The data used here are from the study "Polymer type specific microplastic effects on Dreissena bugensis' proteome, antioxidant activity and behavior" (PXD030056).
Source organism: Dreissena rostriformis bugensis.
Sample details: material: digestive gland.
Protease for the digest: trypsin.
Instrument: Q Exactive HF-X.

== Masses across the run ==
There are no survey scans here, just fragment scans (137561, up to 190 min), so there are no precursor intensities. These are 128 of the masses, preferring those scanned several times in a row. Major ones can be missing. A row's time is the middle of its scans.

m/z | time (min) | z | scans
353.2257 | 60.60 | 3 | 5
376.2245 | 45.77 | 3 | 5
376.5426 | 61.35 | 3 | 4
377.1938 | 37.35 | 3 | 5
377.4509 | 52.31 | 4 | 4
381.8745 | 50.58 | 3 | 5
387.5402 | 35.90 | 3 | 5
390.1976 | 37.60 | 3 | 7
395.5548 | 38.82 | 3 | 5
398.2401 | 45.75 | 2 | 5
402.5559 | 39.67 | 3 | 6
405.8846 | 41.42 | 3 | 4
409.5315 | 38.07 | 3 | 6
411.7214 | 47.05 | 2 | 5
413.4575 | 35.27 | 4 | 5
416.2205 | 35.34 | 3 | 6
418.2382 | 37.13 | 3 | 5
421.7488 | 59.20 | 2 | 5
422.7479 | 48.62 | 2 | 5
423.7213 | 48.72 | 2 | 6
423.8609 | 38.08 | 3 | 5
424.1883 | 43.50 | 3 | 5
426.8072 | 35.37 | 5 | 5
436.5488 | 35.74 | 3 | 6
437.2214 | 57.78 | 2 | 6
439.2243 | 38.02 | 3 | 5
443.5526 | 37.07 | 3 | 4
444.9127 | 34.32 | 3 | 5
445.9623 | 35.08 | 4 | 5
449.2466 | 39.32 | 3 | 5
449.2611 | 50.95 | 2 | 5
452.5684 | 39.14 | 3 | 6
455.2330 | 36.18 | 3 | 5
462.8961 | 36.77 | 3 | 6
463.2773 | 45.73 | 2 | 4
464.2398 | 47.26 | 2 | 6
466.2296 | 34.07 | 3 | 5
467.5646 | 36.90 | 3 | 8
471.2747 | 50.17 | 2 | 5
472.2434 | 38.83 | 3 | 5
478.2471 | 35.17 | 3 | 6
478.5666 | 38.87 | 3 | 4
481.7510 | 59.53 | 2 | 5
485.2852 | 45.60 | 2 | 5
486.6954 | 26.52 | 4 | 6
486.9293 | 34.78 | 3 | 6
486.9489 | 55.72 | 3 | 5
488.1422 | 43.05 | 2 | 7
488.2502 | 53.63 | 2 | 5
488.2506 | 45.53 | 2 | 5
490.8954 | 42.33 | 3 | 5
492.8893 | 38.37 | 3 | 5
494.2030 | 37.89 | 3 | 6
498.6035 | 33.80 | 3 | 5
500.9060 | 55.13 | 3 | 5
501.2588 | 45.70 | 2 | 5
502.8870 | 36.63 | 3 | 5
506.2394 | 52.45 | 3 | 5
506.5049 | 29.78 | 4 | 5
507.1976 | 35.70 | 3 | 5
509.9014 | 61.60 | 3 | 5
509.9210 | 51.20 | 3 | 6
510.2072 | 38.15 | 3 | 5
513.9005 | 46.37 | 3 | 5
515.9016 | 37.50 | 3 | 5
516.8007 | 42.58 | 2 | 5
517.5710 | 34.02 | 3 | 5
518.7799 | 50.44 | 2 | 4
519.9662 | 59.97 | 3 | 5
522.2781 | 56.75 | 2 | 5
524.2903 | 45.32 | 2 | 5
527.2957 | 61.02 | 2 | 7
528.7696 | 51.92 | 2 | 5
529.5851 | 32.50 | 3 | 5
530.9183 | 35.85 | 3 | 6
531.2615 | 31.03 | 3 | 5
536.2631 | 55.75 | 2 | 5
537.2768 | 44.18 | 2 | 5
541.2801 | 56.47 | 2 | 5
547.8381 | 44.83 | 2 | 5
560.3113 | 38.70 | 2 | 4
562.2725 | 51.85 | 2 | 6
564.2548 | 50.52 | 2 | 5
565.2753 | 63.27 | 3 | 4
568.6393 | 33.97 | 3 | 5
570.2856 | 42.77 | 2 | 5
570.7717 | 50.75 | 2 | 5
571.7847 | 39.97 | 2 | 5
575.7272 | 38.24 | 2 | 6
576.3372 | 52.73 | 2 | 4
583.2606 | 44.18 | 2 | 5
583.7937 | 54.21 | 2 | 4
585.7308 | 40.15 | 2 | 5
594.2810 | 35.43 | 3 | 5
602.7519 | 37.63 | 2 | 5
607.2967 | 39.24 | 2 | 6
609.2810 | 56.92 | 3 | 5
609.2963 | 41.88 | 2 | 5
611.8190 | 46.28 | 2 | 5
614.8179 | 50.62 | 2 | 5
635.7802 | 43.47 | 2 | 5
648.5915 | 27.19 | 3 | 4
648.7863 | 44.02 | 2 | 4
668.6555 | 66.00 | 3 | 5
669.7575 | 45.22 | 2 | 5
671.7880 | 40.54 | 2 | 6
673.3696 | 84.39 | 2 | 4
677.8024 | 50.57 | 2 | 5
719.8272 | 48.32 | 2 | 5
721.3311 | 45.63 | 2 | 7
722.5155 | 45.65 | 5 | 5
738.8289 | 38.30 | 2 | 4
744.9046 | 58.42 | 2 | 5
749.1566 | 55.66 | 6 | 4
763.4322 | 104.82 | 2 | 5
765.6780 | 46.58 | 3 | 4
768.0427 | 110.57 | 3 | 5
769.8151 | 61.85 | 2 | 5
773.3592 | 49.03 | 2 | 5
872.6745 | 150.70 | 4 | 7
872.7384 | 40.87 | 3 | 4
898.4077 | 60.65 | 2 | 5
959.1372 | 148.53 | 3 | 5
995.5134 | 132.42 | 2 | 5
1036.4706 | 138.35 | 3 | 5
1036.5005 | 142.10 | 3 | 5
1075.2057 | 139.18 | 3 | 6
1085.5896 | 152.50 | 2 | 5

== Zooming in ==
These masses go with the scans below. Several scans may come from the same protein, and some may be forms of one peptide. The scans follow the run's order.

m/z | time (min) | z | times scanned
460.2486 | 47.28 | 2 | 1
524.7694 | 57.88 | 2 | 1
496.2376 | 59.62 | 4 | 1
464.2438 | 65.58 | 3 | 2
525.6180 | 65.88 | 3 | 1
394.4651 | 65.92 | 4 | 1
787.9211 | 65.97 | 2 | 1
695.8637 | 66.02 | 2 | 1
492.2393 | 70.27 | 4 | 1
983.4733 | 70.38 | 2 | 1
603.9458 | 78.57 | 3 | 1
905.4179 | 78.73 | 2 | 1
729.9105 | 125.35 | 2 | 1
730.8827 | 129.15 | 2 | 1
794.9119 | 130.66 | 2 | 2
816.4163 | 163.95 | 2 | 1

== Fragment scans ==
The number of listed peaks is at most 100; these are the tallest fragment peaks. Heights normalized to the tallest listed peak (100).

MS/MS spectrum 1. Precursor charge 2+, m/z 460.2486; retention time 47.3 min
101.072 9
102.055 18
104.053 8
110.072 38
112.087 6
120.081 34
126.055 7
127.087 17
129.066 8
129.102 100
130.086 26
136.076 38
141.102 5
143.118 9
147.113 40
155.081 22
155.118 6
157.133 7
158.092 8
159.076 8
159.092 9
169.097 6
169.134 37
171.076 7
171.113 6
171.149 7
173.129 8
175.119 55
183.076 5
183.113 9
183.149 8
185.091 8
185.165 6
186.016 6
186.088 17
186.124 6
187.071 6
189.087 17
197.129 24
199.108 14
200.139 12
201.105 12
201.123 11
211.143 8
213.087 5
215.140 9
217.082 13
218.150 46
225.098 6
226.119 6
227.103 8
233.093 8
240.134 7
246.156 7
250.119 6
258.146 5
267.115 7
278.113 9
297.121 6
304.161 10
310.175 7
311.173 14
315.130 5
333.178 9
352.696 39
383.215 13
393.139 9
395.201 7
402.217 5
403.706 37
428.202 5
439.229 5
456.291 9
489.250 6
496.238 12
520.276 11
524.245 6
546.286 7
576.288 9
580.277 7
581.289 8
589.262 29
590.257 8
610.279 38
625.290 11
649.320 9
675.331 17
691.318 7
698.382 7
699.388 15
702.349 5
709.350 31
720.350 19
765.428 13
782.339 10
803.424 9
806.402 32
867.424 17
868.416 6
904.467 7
Fragment ions:
mz,ion
129.102,y_1-H2O+
130.086,y_1-NH3+
136.076,imm. Y
147.113,y_1+
183.149,a_2+
200.139,y_2-H2O+
201.123,y_2-NH3+
211.143,b_2+
218.150,y_2+
311.173,PVN internal
333.178,y_3+
393.139,NYD internal
403.706,y_7++
496.238,y_4+
589.262,PVNYD internal
610.279,y_5+
702.349,b_6+
709.350,y_6+
806.402,y_7+
Putative peptide: IPVNYDAK - 99%
Protein: Annexin (DPMN_055249, A0A9D4HQH4, Dreissena polymorpha)

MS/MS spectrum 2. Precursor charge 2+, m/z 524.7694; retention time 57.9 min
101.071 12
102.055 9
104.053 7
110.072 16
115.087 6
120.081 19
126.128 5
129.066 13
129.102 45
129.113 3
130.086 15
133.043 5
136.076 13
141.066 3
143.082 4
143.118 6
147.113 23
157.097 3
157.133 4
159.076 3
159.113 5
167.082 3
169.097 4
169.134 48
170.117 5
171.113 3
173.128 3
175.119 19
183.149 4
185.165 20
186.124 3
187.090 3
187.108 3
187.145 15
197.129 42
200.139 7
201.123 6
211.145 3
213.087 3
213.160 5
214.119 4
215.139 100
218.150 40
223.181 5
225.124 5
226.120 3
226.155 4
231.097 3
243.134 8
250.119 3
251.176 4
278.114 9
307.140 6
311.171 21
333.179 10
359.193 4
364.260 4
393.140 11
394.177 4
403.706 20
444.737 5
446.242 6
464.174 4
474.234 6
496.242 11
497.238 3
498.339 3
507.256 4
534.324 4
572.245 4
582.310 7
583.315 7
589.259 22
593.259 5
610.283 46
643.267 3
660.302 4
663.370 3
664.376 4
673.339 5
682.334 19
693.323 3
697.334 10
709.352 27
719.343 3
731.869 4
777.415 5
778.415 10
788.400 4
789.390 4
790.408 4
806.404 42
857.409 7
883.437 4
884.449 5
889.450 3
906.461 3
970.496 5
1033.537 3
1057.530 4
Relative to scan 1, the neutral mass is about 129.04 Da heavier. The peaks in common include that scan's y_1+, y_2+, y_3+, y_4+, y_5+, y_6+, y_7+ and y_7++.
Fragment ions:
mz,ion
102.055,a_1+
129.102,y_1-H2O+
130.086,y_1-NH3+
136.076,imm. Y
147.113,y_1+
200.139,y_2-H2O+
201.123,y_2-NH3+
215.139,a_2+
218.150,y_2+
225.124,b_2-H2O+
243.134,b_2+
311.171,PVN internal
333.179,y_3+
393.140,NYD internal
403.706,y_7++
474.234,PVNY internal
496.242,y_4+
589.259,PVNYD internal
593.259,y_5-NH3+
610.283,y_5+
660.302,PVNYDA internal
709.352,y_6+
788.400,y_7-H2O+
806.404,y_7+
Putative peptide: EIPVNYDAK - 99%
Protein: Annexin (DPMN_055249, A0A9D4HQH4, Dreissena polymorpha)

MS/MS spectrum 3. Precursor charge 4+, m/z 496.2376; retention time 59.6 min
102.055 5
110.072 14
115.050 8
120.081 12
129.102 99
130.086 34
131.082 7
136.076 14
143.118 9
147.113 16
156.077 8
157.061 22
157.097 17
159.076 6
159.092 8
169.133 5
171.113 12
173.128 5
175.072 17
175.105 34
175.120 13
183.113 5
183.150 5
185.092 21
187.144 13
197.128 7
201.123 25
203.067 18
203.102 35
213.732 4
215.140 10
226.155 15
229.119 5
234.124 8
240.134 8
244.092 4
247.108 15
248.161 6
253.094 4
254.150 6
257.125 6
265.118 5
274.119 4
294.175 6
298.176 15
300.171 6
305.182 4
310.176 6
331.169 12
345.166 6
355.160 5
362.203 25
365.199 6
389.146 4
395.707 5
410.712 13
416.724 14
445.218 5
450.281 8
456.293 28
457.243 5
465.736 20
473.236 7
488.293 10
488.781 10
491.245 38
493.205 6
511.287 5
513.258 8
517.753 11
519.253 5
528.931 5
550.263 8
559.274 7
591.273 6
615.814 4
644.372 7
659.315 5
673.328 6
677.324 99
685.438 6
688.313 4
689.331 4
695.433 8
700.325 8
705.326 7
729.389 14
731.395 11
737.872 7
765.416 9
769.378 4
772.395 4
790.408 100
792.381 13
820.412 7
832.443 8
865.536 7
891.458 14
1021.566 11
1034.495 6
Fragment ions:
mz,ion
102.055,imm. E
110.072,imm. H
120.081,imm. F
175.072,a_2+
175.120,y_1+
203.067,b_2+
294.175,y_4++
416.724,y_7++
450.281,y_3+
513.258,y_13+++
517.753,y_9++
559.274,y_10-CH4SO++
591.273,y_10++
644.372,y_5+
673.328,y_12-CH4SO++
688.313,b_6+
705.326,y_12++
731.395,y_6+
769.378,y_13++
832.443,y_7+
1034.495,y_9+
Putative peptide: SDIEKDIM(ox)SDTSGHFKR - 90%
Protein: Annexin (DPMN_055249, A0A9D4HQH4, Dreissena polymorpha)
Likely also present: TTLWEGGTK (2+), giving y_1+ 147.113, b_2+ 203.102, y_2+ 248.161, y_3+ 305.182, y_4+ 362.203, y_5+ 491.245, y_6+ 677.324, y_7+ 790.408, y_8+ 891.458

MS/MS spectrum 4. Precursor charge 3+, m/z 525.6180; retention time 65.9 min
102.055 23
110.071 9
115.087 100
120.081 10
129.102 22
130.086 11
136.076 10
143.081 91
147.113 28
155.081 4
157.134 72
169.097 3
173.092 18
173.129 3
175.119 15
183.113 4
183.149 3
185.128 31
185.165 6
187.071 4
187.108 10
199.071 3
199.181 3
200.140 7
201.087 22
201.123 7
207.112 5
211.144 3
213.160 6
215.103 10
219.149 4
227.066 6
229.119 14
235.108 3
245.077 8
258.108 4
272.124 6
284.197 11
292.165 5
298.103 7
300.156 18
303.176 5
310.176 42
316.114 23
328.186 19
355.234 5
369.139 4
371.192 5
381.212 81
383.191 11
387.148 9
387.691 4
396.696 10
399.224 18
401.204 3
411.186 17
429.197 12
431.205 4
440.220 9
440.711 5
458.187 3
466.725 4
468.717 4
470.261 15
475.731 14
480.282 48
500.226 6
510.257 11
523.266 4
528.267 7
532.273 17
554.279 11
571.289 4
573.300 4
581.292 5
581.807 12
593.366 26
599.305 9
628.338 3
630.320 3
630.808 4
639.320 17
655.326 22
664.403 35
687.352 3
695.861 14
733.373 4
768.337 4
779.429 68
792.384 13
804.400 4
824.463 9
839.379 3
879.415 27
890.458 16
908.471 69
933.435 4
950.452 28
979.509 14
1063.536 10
Fragment ions:
mz,ion
110.071,imm. H
157.134,a_2+
175.119,y_1+
185.128,b_2+
284.197,VLA internal
303.176,y_2+
328.186,IDV internal
387.691,y_6-H2O++
396.696,y_6++
399.224,DVLA internal
431.205,y_7-H2O++
466.725,y_8-H2O++
475.731,y_8++
523.266,y_9-H2O++
532.273,y_9++
554.279,y_4+
581.807,y_10++
630.320,y_11-H2O++
630.808,y_11-NH3++
639.320,y_11++
655.326,y_5+
687.352,y_12-NH3++
695.861,y_12++
792.384,y_6+
879.415,y_7+
933.435,y_8-NH3+
950.452,y_8+
1063.536,y_9+
Putative peptide: AIIDVLASHTNHQR - 99%
Protein: Annexin (DPMN_055249, A0A9D4HQH4, Dreissena polymorpha)

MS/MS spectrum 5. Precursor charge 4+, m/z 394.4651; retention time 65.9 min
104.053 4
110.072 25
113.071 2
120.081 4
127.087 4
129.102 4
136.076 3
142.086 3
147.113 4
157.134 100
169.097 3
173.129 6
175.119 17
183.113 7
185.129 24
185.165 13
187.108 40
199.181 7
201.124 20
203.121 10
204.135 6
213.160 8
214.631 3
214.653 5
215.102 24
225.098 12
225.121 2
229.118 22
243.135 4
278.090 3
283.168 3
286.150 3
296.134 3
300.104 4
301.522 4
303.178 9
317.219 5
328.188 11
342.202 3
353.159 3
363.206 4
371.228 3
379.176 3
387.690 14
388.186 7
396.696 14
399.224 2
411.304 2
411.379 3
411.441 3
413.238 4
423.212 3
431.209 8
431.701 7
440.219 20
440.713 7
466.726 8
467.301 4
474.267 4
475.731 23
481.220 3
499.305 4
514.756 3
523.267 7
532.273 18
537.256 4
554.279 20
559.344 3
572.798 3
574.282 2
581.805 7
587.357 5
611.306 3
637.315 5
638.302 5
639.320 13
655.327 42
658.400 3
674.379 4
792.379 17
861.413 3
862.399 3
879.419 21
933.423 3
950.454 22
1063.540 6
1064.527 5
Same neutral mass as scan 4, in a different charge state and at about the same time. The peaks in common include scan 4's y_6++, y_7+, y_8+, y_8++, y_9+, y_9++, y_10++ and y_11++.
Fragment ions:
mz,ion
110.072,imm. H
157.134,a_2+
175.119,y_1+
185.129,b_2+
185.165,VL-CO internal
187.108,DV-CO internal
201.124,ID-CO internal
213.160,VL internal
215.102,DV internal
225.098,SH internal
229.118,ID internal
286.150,y_2-NH3+
296.134,ASH internal
303.178,y_2+
328.188,IDV internal
342.202,IID internal
353.159,HTN internal
371.228,VLAS internal
387.690,y_6-H2O++
388.186,y_6-NH3++
396.696,y_6++
399.224,DVLA internal
413.238,b_4+
423.212,y_3-NH3+
431.209,y_7-H2O++
431.701,y_7-NH3++
466.726,y_8-H2O++
475.731,y_8++
523.267,y_9-H2O++
532.273,y_9++
537.256,y_4-NH3+
554.279,y_4+
572.798,y_10-H2O++
581.805,y_10++
637.315,y_5-H2O+
638.302,y_5-NH3+
639.320,y_11++
655.327,y_5+
792.379,y_6+
861.413,y_7-H2O+
862.399,y_7-NH3+
879.419,y_7+
933.423,y_8-NH3+
950.454,y_8+
1063.540,y_9+
Putative peptide: AIIDVLASHTNHQR - 99%
Protein: Annexin (DPMN_055249, A0A9D4HQH4, Dreissena polymorpha)

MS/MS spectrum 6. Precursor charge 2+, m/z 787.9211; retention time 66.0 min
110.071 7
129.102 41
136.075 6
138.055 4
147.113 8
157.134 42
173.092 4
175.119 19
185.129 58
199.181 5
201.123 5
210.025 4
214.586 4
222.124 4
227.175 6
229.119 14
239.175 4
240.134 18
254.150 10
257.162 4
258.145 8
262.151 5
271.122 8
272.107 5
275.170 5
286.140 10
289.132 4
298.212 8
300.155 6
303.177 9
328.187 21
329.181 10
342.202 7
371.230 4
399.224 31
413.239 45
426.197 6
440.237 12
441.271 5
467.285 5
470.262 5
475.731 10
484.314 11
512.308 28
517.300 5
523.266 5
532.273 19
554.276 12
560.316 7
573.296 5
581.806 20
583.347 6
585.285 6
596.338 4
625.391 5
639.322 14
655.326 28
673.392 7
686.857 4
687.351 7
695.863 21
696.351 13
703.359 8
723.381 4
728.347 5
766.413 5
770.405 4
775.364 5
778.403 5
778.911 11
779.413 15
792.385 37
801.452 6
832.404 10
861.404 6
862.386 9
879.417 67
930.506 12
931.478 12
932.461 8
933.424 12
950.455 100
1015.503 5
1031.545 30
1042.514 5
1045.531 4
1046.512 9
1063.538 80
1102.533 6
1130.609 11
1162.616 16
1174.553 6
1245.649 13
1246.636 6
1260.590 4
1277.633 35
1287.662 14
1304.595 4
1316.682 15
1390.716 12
Same neutral mass as scan 5, at another charge and at about the same time. The peaks in common include that scan's y_6+, y_7+, y_8+, y_8++, y_9+, y_9++, y_10++ and y_11++.
Fragment ions:
mz,ion
110.071,imm. H
157.134,a_2+
175.119,y_1+
185.129,b_2+
199.181,II-CO internal
201.123,ID-CO internal
227.175,II internal
229.119,ID internal
298.212,b_3+
303.177,y_2+
328.187,IDV internal
342.202,IID internal
371.230,VLAS internal
399.224,DVLA internal
413.239,b_4+
440.237,y_3+
441.271,IIDV internal
475.731,y_8++
484.314,a_5+
512.308,b_5+
523.266,y_9-H2O++
532.273,y_9++
554.276,y_4+
573.296,y_10-NH3++
581.806,y_10++
625.391,b_6+
639.322,y_11++
655.326,y_5+
686.857,y_12-H2O++
687.351,y_12-NH3++
695.863,y_12++
775.364,y_6-NH3+
778.911,prec-H2O++
779.413,prec-NH3++
792.385,y_6+
861.404,y_7-H2O+
862.386,y_7-NH3+
879.417,y_7+
933.424,y_8-NH3+
950.455,y_8+
1045.531,y_9-H2O+
1046.512,y_9-NH3+
1063.538,y_9+
1162.616,y_10+
1277.633,y_11+
1390.716,y_12+
Putative peptide: AIIDVLASHTNHQR - 99%
Protein: Annexin (DPMN_055249, A0A9D4HQH4, Dreissena polymorpha)

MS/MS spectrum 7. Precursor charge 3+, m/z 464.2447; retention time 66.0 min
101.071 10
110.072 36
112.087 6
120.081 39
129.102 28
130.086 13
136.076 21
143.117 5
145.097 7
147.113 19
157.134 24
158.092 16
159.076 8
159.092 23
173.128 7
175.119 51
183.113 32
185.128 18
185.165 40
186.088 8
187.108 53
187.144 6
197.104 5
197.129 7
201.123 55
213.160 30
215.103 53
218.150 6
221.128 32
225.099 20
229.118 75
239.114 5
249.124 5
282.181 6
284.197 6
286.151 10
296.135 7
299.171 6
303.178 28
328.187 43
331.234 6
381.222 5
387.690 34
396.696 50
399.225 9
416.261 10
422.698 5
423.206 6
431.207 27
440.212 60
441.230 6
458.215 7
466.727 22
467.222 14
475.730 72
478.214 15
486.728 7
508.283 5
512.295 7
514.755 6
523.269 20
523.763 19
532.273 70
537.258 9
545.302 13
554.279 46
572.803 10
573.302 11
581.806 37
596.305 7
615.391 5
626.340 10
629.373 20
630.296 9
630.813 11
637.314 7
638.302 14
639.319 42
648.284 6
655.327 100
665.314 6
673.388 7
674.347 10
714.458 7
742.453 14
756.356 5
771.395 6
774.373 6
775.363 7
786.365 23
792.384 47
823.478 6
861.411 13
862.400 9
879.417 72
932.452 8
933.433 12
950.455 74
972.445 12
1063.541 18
Relative to scan 6, the neutral mass is about 184.12 Da lighter. Shared peaks include scan 6's y_6+, y_7+, y_8+, y_8++, y_9+, y_9++, y_10++ and y_11++. Moved by the same mass: scan 6's b_4+ to 229.118 (b_2+ here), b_5+ to 328.187 (b_3+ here).
Fragment ions:
mz,ion
101.071,imm. Q
110.072,imm. H
112.087,imm. R-NH3
157.134,LA-CO internal
158.092,y_1-NH3+
159.076,AS internal
175.119,y_1+
185.128,LA internal
185.165,VL-CO internal
187.108,DV-CO internal
197.104,SH-CO internal
201.123,a_2+
213.160,VL internal
215.103,DV internal
225.099,SH internal
229.118,b_2+
239.114,HT internal
284.197,VLA internal
286.151,y_2-NH3+
296.135,ASH internal
303.178,y_2+
328.187,b_3+
387.690,y_6-H2O++
396.696,y_6++
399.225,DVLA internal
423.206,y_3-NH3+
431.207,y_7-H2O++
440.212,y_7++
466.727,y_8-H2O++
467.222,y_8-NH3++
475.730,y_8++
523.269,y_9-H2O++
523.763,y_9-NH3++
532.273,y_9++
537.258,y_4-NH3+
554.279,y_4+
572.803,y_10-H2O++
573.302,y_10-H2O++ iso1
581.806,y_10++
630.813,y_11-NH3++
637.314,y_5-H2O+
638.302,y_5-NH3+
639.319,y_11++
655.327,y_5+
774.373,y_6-H2O+
775.363,y_6-NH3+
792.384,y_6+
861.411,y_7-H2O+
879.417,y_7+
932.452,y_8-H2O+
933.433,y_8-NH3+
950.455,y_8+
1063.541,y_9+
Putative peptide: IDVLASHTNHQR - 99%
Protein: Annexin (DPMN_055249, A0A9D4HQH4, Dreissena polymorpha)

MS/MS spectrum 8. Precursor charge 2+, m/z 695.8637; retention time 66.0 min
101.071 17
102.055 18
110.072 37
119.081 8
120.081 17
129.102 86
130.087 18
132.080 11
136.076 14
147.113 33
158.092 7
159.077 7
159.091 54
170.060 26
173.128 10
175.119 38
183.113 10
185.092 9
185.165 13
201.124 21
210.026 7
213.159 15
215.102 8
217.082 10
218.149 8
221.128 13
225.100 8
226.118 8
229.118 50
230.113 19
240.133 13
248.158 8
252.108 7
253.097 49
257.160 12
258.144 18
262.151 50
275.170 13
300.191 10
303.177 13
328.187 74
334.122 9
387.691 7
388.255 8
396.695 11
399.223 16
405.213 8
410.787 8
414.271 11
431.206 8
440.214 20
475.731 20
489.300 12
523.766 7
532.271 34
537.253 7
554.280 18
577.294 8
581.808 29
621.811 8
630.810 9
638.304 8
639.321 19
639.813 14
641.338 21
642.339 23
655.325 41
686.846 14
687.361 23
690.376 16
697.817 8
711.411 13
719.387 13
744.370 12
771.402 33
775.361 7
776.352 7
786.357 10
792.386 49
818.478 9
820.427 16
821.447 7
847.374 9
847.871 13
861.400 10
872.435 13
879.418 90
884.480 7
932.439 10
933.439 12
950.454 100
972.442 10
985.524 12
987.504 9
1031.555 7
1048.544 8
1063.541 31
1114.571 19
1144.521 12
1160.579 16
The same neutral mass as scan 7, in a different charge state and at about the same time. Shared peaks include scan 7's y_7+, y_7++, y_8+, y_8++, y_9+, y_9++, y_10++ and y_11++.
Fragment ions:
mz,ion
101.071,imm. Q
110.072,imm. H
158.092,y_1-NH3+
159.077,AS internal
175.119,y_1+
185.165,VL-CO internal
201.124,a_2+
213.159,VL internal
215.102,DV internal
225.100,SH internal
229.118,b_2+
252.108,NH internal
300.191,a_3+
303.177,y_2+
328.187,b_3+
387.691,y_6-H2O++
396.695,y_6++
399.223,DVLA internal
431.206,y_7-H2O++
440.214,y_7++
475.731,y_8++
532.271,y_9++
537.253,y_4-NH3+
554.280,y_4+
581.808,y_10++
630.810,y_11-NH3++
638.304,y_5-NH3+
639.321,y_11++
655.325,y_5+
775.361,y_6-NH3+
792.386,y_6+
861.400,y_7-H2O+
879.418,y_7+
932.439,y_8-H2O+
950.454,y_8+
1063.541,y_9+
Putative peptide: IDVLASHTNHQR - 99%
Protein: Annexin (DPMN_055249, A0A9D4HQH4, Dreissena polymorpha)

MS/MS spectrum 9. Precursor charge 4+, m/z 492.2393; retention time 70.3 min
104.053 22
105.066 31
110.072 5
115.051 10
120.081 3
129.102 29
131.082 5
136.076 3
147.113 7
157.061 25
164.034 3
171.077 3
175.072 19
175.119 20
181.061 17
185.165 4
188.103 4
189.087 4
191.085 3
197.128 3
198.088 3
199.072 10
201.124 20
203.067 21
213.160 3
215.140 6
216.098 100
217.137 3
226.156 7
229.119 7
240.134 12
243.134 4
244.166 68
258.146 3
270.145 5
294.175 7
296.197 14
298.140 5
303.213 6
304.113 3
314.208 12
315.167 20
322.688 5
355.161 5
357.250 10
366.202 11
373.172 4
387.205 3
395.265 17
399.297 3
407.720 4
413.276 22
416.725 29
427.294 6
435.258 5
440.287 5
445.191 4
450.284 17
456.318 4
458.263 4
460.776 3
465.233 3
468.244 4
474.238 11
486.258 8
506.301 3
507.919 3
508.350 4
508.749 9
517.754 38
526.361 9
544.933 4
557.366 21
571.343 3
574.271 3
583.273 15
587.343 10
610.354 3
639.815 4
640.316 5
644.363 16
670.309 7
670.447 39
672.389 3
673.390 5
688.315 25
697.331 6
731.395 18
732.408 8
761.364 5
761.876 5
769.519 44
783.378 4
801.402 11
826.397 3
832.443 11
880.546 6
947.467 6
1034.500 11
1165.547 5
Against scan 3, the neutral mass is about 15.99 Da lighter. The peaks in common include that scan's y_3+, y_4++, y_5+, y_6+, y_7+, y_7++, y_9+ and y_9++. Moved by the same mass, divided by the ion's charge: that scan's y_10++ to 583.273, y_12++ to 697.331, y_13+++ to 507.919.
Fragment ions:
mz,ion
104.053,imm. M
110.072,imm. H
120.081,imm. F
175.072,a_2+
175.119,y_1+
203.067,b_2+
294.175,y_4++
298.140,b_3-H2O+
303.213,y_2+
304.113,SDT internal
322.688,y_5++
355.161,EKD-H2O internal
366.202,y_6++
373.172,EKD internal
407.720,y_7-H2O++
416.725,y_7++
445.191,b_4+
450.284,y_3+
465.233,y_8-H2O++
474.238,y_8++
486.258,DIEK internal
507.919,y_13+++
508.749,y_9-H2O++
517.754,y_9++
574.271,y_10-H2O++
583.273,y_10++
587.343,y_4+
639.815,y_11++
640.316,y_11++ iso1
644.363,y_5+
670.309,b_6-H2O+
688.315,b_6+
697.331,y_12++
731.395,y_6+
783.378,b_7-H2O+
801.402,b_7+
832.443,y_7+
947.467,y_8+
1034.500,y_9+
1165.547,y_10+
Putative peptide: SDIEKDIMSDTSGHFKR - 99%
Protein: Annexin (DPMN_055249, A0A9D4HQH4, Dreissena polymorpha)

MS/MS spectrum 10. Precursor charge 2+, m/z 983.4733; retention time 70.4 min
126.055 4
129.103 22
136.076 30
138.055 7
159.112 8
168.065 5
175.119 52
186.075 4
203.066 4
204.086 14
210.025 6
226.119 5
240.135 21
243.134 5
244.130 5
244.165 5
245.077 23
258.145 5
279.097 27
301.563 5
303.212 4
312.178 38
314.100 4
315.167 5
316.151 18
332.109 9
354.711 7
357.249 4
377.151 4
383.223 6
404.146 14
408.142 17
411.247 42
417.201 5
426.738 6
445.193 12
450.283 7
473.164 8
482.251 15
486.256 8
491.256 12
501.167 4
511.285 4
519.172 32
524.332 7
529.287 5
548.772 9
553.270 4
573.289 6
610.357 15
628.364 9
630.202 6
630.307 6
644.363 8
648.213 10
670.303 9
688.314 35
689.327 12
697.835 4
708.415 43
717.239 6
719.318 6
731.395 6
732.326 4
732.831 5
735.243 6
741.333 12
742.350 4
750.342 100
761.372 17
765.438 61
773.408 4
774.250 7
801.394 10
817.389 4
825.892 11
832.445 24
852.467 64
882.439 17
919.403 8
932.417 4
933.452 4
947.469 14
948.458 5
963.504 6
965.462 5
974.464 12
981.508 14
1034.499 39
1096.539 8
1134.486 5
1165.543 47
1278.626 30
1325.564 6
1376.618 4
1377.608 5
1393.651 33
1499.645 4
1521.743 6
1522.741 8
Same neutral mass as scan 9, in a different charge state and at about the same time. The peaks in common include that scan's y_2+, y_3+, y_5+, y_6+, y_7+, y_8+, y_9+ and y_10+.
Fragment ions:
mz,ion
175.119,y_1+
203.066,b_2+
303.212,y_2+
316.151,b_3+
445.193,b_4+
450.283,y_3+
486.256,DIEK internal
573.289,b_5+
644.363,y_5+
670.303,b_6-H2O+
688.314,b_6+
731.395,y_6+
761.372,y_13++
773.408,a_7+
801.394,b_7+
817.389,y_14-NH3++
825.892,y_14++
832.445,y_7+
882.439,y_15++
947.469,y_8+
974.464,prec-H2O++
1034.499,y_9+
1134.486,b_10+
1165.543,y_10+
1278.626,y_11+
1376.618,y_12-NH3+
1393.651,y_12+
1499.645,b_14-NH3+
1521.743,y_13+
1522.741,y_13+ iso1
Putative peptide: SDIEKDIMSDTSGHFKR - 99%
Protein: Annexin (DPMN_055249, A0A9D4HQH4, Dreissena polymorpha)

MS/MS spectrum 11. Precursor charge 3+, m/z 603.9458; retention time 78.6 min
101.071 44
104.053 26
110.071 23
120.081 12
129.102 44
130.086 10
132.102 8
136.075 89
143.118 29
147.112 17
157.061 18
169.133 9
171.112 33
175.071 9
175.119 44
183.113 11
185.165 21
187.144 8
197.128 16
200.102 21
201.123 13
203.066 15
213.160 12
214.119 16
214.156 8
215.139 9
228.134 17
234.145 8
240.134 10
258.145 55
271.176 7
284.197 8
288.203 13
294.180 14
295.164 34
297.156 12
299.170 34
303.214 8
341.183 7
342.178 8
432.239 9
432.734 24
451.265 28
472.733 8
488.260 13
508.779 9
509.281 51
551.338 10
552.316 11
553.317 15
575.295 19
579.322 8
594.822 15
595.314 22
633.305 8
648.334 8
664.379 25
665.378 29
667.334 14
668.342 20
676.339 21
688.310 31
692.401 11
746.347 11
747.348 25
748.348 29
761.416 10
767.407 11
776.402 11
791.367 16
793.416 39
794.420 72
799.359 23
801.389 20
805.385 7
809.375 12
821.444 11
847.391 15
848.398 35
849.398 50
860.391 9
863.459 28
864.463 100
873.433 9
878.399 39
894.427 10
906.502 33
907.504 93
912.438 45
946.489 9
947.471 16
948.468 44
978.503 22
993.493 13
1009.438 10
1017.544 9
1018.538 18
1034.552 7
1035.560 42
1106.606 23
Relative to scan 9, this peptide measures about 156.11 Da lighter. Shared peaks include that scan's b_2+, b_6+ and b_7+. Moved by the same mass: that scan's y_5+ to 488.260 (y_4+ here), y_6+ to 575.295 (y_5+ here), y_7+ to 676.339 (y_6+ here), y_8+ to 791.367 (y_7+ here), y_9+ to 878.399 (y_8+ here).
Fragment ions:
mz,ion
104.053,imm. M
110.071,imm. H
120.081,imm. F
129.102,y_1-H2O+
130.086,y_1-NH3+
147.112,y_1+
175.071,a_2+
203.066,b_2+
294.180,y_2+
488.260,y_4+
575.295,y_5+
676.339,y_6+
688.310,b_6+
791.367,y_7+
801.389,b_7+
860.391,y_8-H2O+
878.399,y_8+
1009.438,y_9+
Putative peptide: SDIEKDIMSDTSGHFK - 90%
Protein: Annexin (DPMN_055249, A0A9D4HQH4, Dreissena polymorpha)

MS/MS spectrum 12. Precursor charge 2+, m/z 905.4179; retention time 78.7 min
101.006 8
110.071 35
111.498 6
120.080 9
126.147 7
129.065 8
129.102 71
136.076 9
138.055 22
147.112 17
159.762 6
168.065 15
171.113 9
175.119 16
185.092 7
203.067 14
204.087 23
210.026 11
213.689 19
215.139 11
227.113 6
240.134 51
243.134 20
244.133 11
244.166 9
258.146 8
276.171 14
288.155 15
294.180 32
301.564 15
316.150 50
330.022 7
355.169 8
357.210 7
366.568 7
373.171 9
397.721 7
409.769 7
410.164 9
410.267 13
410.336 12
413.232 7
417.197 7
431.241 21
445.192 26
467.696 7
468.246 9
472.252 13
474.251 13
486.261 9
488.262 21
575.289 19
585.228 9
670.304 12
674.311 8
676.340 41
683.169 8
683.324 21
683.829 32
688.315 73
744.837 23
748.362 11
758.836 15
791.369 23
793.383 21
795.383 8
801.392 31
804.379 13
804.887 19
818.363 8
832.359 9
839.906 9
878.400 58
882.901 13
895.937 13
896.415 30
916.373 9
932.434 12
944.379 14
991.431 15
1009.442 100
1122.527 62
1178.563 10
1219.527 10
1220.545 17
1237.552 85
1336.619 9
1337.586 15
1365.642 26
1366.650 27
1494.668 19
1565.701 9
Same neutral mass as scan 11, in a different charge state and at about the same time. The peaks in common include scan 11's y_1+, y_2+, y_4+, y_5+, y_6+, y_7+, y_8+ and y_9+.
Fragment ions:
mz,ion
110.071,imm. H
120.080,imm. F
129.102,y_1-H2O+
147.112,y_1+
203.067,b_2+
215.139,IE-CO internal
240.134,EK-H2O internal
243.134,IE internal
258.146,EK internal
276.171,y_2-H2O+
288.155,a_3+
294.180,y_2+
316.150,b_3+
357.210,KDI internal
373.171,EKD internal
413.232,y_3-H2O+
417.197,a_4+
431.241,y_3+
445.192,b_4+
488.262,y_4+
575.289,y_5+
670.304,b_6-H2O+
674.311,y_12-H2O++
676.340,y_6+
683.324,y_12++
683.829,y_12++ iso1
688.315,b_6+
758.836,b_14++
791.369,y_7+
795.383,y_14-H2O++
801.392,b_7+
804.379,y_14++
804.887,y_14++ iso1
832.359,b_15++
878.400,y_8+
896.415,prec-H2O++
932.434,b_8+
991.431,y_9-H2O+
1009.442,y_9+
1122.527,y_10+
1219.527,y_11-H2O+
1220.545,y_11-NH3+
1237.552,y_11+
1365.642,y_12+
1366.650,y_12+ iso1
1494.668,y_13+
Putative peptide: SDIEKDIMSDTSGHFK - 99%
Protein: Annexin (DPMN_055249, A0A9D4HQH4, Dreissena polymorpha)

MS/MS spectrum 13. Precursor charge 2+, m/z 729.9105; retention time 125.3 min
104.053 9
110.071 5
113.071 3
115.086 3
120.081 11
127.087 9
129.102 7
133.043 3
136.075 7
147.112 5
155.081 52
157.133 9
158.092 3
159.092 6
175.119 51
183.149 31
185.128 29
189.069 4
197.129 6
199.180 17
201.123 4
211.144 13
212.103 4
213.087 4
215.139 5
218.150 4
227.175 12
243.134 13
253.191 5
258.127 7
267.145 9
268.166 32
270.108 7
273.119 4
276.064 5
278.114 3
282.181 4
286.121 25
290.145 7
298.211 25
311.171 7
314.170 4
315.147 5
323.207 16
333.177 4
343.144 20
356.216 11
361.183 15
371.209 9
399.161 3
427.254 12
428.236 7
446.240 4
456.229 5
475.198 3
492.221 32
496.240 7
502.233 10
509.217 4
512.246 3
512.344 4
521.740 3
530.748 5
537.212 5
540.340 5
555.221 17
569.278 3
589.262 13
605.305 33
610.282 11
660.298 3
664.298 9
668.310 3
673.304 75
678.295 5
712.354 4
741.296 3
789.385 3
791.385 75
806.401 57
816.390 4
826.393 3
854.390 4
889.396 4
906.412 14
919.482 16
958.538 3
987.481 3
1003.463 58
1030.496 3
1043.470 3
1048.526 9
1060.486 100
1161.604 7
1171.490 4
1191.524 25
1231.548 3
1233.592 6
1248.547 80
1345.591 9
Against scan 2, the neutral mass is about 410.28 Da heavier. Recurring here: that scan's y_1+, y_2+, y_3+, y_4+, y_5+ and y_7+.
Fragment ions:
mz,ion
129.102,y_1-H2O+
136.075,imm. Y
147.112,y_1+
157.133,a_2+
185.128,b_2+
201.123,y_2-NH3+
218.150,y_2+
298.211,b_3+
333.177,y_3+
496.240,y_4+
512.344,a_5+
540.340,b_5+
610.282,y_5+
789.385,y_7-NH3+
806.401,y_7+
919.482,y_8+
1048.526,y_9+
1161.604,y_10+
Putative peptide: LALLEIPVNYDAK - 90%
Protein: Annexin (DPMN_055249, A0A9D4HQH4, Dreissena polymorpha)

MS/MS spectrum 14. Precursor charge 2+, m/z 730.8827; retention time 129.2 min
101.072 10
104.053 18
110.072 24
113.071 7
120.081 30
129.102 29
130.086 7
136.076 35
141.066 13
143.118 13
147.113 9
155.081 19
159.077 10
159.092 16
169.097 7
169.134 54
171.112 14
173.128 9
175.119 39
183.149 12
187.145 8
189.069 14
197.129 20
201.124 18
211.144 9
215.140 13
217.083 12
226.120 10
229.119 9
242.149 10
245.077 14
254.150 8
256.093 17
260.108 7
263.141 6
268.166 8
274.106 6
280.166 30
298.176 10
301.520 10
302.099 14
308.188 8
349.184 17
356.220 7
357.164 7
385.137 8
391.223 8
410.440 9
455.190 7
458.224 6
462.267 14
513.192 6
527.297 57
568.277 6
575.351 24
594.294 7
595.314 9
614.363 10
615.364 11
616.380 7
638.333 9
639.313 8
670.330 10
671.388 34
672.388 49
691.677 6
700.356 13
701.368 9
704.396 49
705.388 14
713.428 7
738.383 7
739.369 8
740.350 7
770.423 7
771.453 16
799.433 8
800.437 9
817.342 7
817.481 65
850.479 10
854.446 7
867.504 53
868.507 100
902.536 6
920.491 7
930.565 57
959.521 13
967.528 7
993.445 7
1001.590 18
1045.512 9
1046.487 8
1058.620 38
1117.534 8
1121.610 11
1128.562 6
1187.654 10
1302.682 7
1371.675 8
Fragment ions:
mz,ion
141.066,b_2-H2O+
159.077,b_2+
175.119,y_1+
242.149,GAL internal
256.093,b_3-H2O+
274.106,b_3+
302.099,DEG internal
349.184,y_3+
356.220,LIE internal
385.137,b_4-H2O+
462.267,y_4+
513.192,b_6-H2O+
575.351,y_5+
704.396,y_6+
739.369,b_8-H2O+
800.437,y_7-NH3+
817.481,y_7+
930.565,y_8+
1001.590,y_9+
1058.620,y_10+
1187.654,y_11+
1302.682,y_12+
Putative peptide: GTDEGALIEILSSR - 99%
Protein: Annexin (DPMN_055249, A0A9D4HQH4, Dreissena polymorpha)

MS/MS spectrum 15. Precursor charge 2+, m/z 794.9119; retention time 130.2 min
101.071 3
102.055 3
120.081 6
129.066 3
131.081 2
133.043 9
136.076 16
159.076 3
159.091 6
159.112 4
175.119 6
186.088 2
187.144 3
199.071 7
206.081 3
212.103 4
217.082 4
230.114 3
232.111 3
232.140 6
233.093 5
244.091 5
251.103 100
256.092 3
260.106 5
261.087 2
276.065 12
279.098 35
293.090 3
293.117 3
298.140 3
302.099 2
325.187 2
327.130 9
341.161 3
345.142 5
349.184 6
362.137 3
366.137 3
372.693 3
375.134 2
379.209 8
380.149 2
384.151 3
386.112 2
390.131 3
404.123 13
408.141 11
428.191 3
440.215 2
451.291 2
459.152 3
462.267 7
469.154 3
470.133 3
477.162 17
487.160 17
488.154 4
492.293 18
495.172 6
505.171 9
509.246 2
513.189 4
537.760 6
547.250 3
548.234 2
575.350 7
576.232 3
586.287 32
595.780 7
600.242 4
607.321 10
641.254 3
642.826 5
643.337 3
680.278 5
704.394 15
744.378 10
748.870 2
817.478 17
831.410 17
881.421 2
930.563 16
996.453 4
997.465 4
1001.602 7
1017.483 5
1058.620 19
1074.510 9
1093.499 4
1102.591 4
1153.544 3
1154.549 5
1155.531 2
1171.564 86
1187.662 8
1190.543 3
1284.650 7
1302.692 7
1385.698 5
Relative to scan 14, the neutral mass is about 128.06 Da heavier. Recurring here: that scan's y_5+, y_6+, y_7+, y_8+, y_9+, y_10+, y_11+ and y_12+.
Fragment ions:
mz,ion
101.071,a_2+
102.055,imm. E
129.066,b_2+
175.119,y_1+
186.088,b_3+
349.184,y_3+
384.151,b_5-H2O+
462.267,y_4+
513.189,b_6-H2O+
575.350,y_5+
641.254,b_8-H2O+
643.337,y_12-NH3++
704.394,y_6+
817.478,y_7+
930.563,y_8+
1001.602,y_9+
1058.620,y_10+
1187.662,y_11+
1302.692,y_12+
Putative peptide: GAGTDEGALIEILSSR - 99%
Protein: Annexin (DPMN_055249, A0A9D4HQH4, Dreissena polymorpha)
Likely also present: DYDSIC(cam)DQTLPGWSHDIFGR (3+), giving y_2+ 232.140, b_2+ 279.098, y_3+ 379.209, y_4+ 492.293, y_5+ 607.321, y_6+ 744.378, y_7+ 831.410, y_9+ 1074.510, y_10+ 1171.564, y_11+ 1284.650, y_12+ 1385.698

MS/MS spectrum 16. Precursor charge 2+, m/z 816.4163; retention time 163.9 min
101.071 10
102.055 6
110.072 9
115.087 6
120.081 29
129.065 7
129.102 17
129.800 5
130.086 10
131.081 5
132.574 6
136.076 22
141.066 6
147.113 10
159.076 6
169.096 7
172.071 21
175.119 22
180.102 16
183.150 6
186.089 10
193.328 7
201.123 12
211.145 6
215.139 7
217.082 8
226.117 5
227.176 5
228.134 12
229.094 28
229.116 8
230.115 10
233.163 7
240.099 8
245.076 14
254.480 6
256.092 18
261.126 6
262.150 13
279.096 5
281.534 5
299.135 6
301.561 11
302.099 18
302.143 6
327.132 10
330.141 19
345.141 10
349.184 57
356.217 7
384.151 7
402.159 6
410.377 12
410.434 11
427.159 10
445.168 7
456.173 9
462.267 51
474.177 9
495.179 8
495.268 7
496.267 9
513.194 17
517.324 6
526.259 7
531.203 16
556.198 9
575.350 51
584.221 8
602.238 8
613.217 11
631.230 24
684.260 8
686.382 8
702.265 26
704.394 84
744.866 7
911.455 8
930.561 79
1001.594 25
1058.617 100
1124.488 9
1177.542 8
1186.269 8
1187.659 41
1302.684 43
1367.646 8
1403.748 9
Against scan 15, the neutral mass is about 43.01 Da heavier. Recurring here: scan 15's y_4+, y_5+, y_6+, y_8+, y_9+, y_10+, y_11+ and y_12+. Moved by the same mass: that scan's b_2+ to 172.071, b_3+ to 229.094.
Fragment ions:
mz,ion
101.071,AG-CO internal
102.055,imm. E
129.065,AG internal
131.081,GT-CO internal
141.066,GT-H2O internal
159.076,GT internal
172.071,b_2+
175.119,y_1+
201.123,LS internal
217.082,TD internal
227.176,LI internal
229.094,b_3+
230.115,AGT internal
245.076,DE internal
262.150,y_2+
302.099,DEG internal
302.143,a_4+
330.141,b_4+
345.141,AGTD internal
349.184,y_3+
356.217,LIE internal
427.159,b_5-H2O+
445.168,b_5+
462.267,y_4+
556.198,b_6-H2O+
575.350,y_5+
613.217,b_7-H2O+
631.230,b_7+
684.260,b_8-H2O+
686.382,y_6-H2O+
702.265,b_8+
704.394,y_6+
930.561,y_8+
1001.594,y_9+
1058.617,y_10+
1187.659,y_11+
1302.684,y_12+
1403.748,y_13+
Putative peptide: (carb)-GAGTDEGALIEILSSR - 85% or another sequence or form - 15%
Protein: Annexin (DPMN_055249, A0A9D4HQH4, Dreissena polymorpha)

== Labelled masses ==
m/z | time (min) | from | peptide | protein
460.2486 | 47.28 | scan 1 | IPVNYDAK | Annexin (A0A9D4HQH4)
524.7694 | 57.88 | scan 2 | EIPVNYDAK | Annexin (A0A9D4HQH4)
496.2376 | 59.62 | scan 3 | SDIEKDIM(ox)SDTSGHFKR | Annexin (A0A9D4HQH4)
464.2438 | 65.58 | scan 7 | IDVLASHTNHQR | Annexin (A0A9D4HQH4)
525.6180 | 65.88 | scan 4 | AIIDVLASHTNHQR | Annexin (A0A9D4HQH4)
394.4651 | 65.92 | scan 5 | AIIDVLASHTNHQR | Annexin (A0A9D4HQH4)
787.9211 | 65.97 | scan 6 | AIIDVLASHTNHQR | Annexin (A0A9D4HQH4)
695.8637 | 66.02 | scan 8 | IDVLASHTNHQR | Annexin (A0A9D4HQH4)
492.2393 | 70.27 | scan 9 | SDIEKDIMSDTSGHFKR | Annexin (A0A9D4HQH4)
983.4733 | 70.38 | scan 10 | SDIEKDIMSDTSGHFKR | Annexin (A0A9D4HQH4)
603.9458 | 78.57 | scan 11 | SDIEKDIMSDTSGHFK | Annexin (A0A9D4HQH4)
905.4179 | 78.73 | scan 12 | SDIEKDIMSDTSGHFK | Annexin (A0A9D4HQH4)
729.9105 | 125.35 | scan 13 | LALLEIPVNYDAK | Annexin (A0A9D4HQH4)
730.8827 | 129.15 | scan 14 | GTDEGALIEILSSR | Annexin (A0A9D4HQH4)
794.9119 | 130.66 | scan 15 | GAGTDEGALIEILSSR | Annexin (A0A9D4HQH4)
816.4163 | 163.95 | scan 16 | (carb)-GAGTDEGALIEILSSR | Annexin (A0A9D4HQH4)

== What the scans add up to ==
- Scans 1, 2, 3, 4, 5, 6, 7, 8, 9, 10, 11, 12, 13, 14, 15 and 16: 9 peptides of Annexin (DPMN_055249, A0A9D4HQH4, Dreissena polymorpha). These scans cover residues 37-50, 82-94, 102-117 and 135-151 of its 319 residues.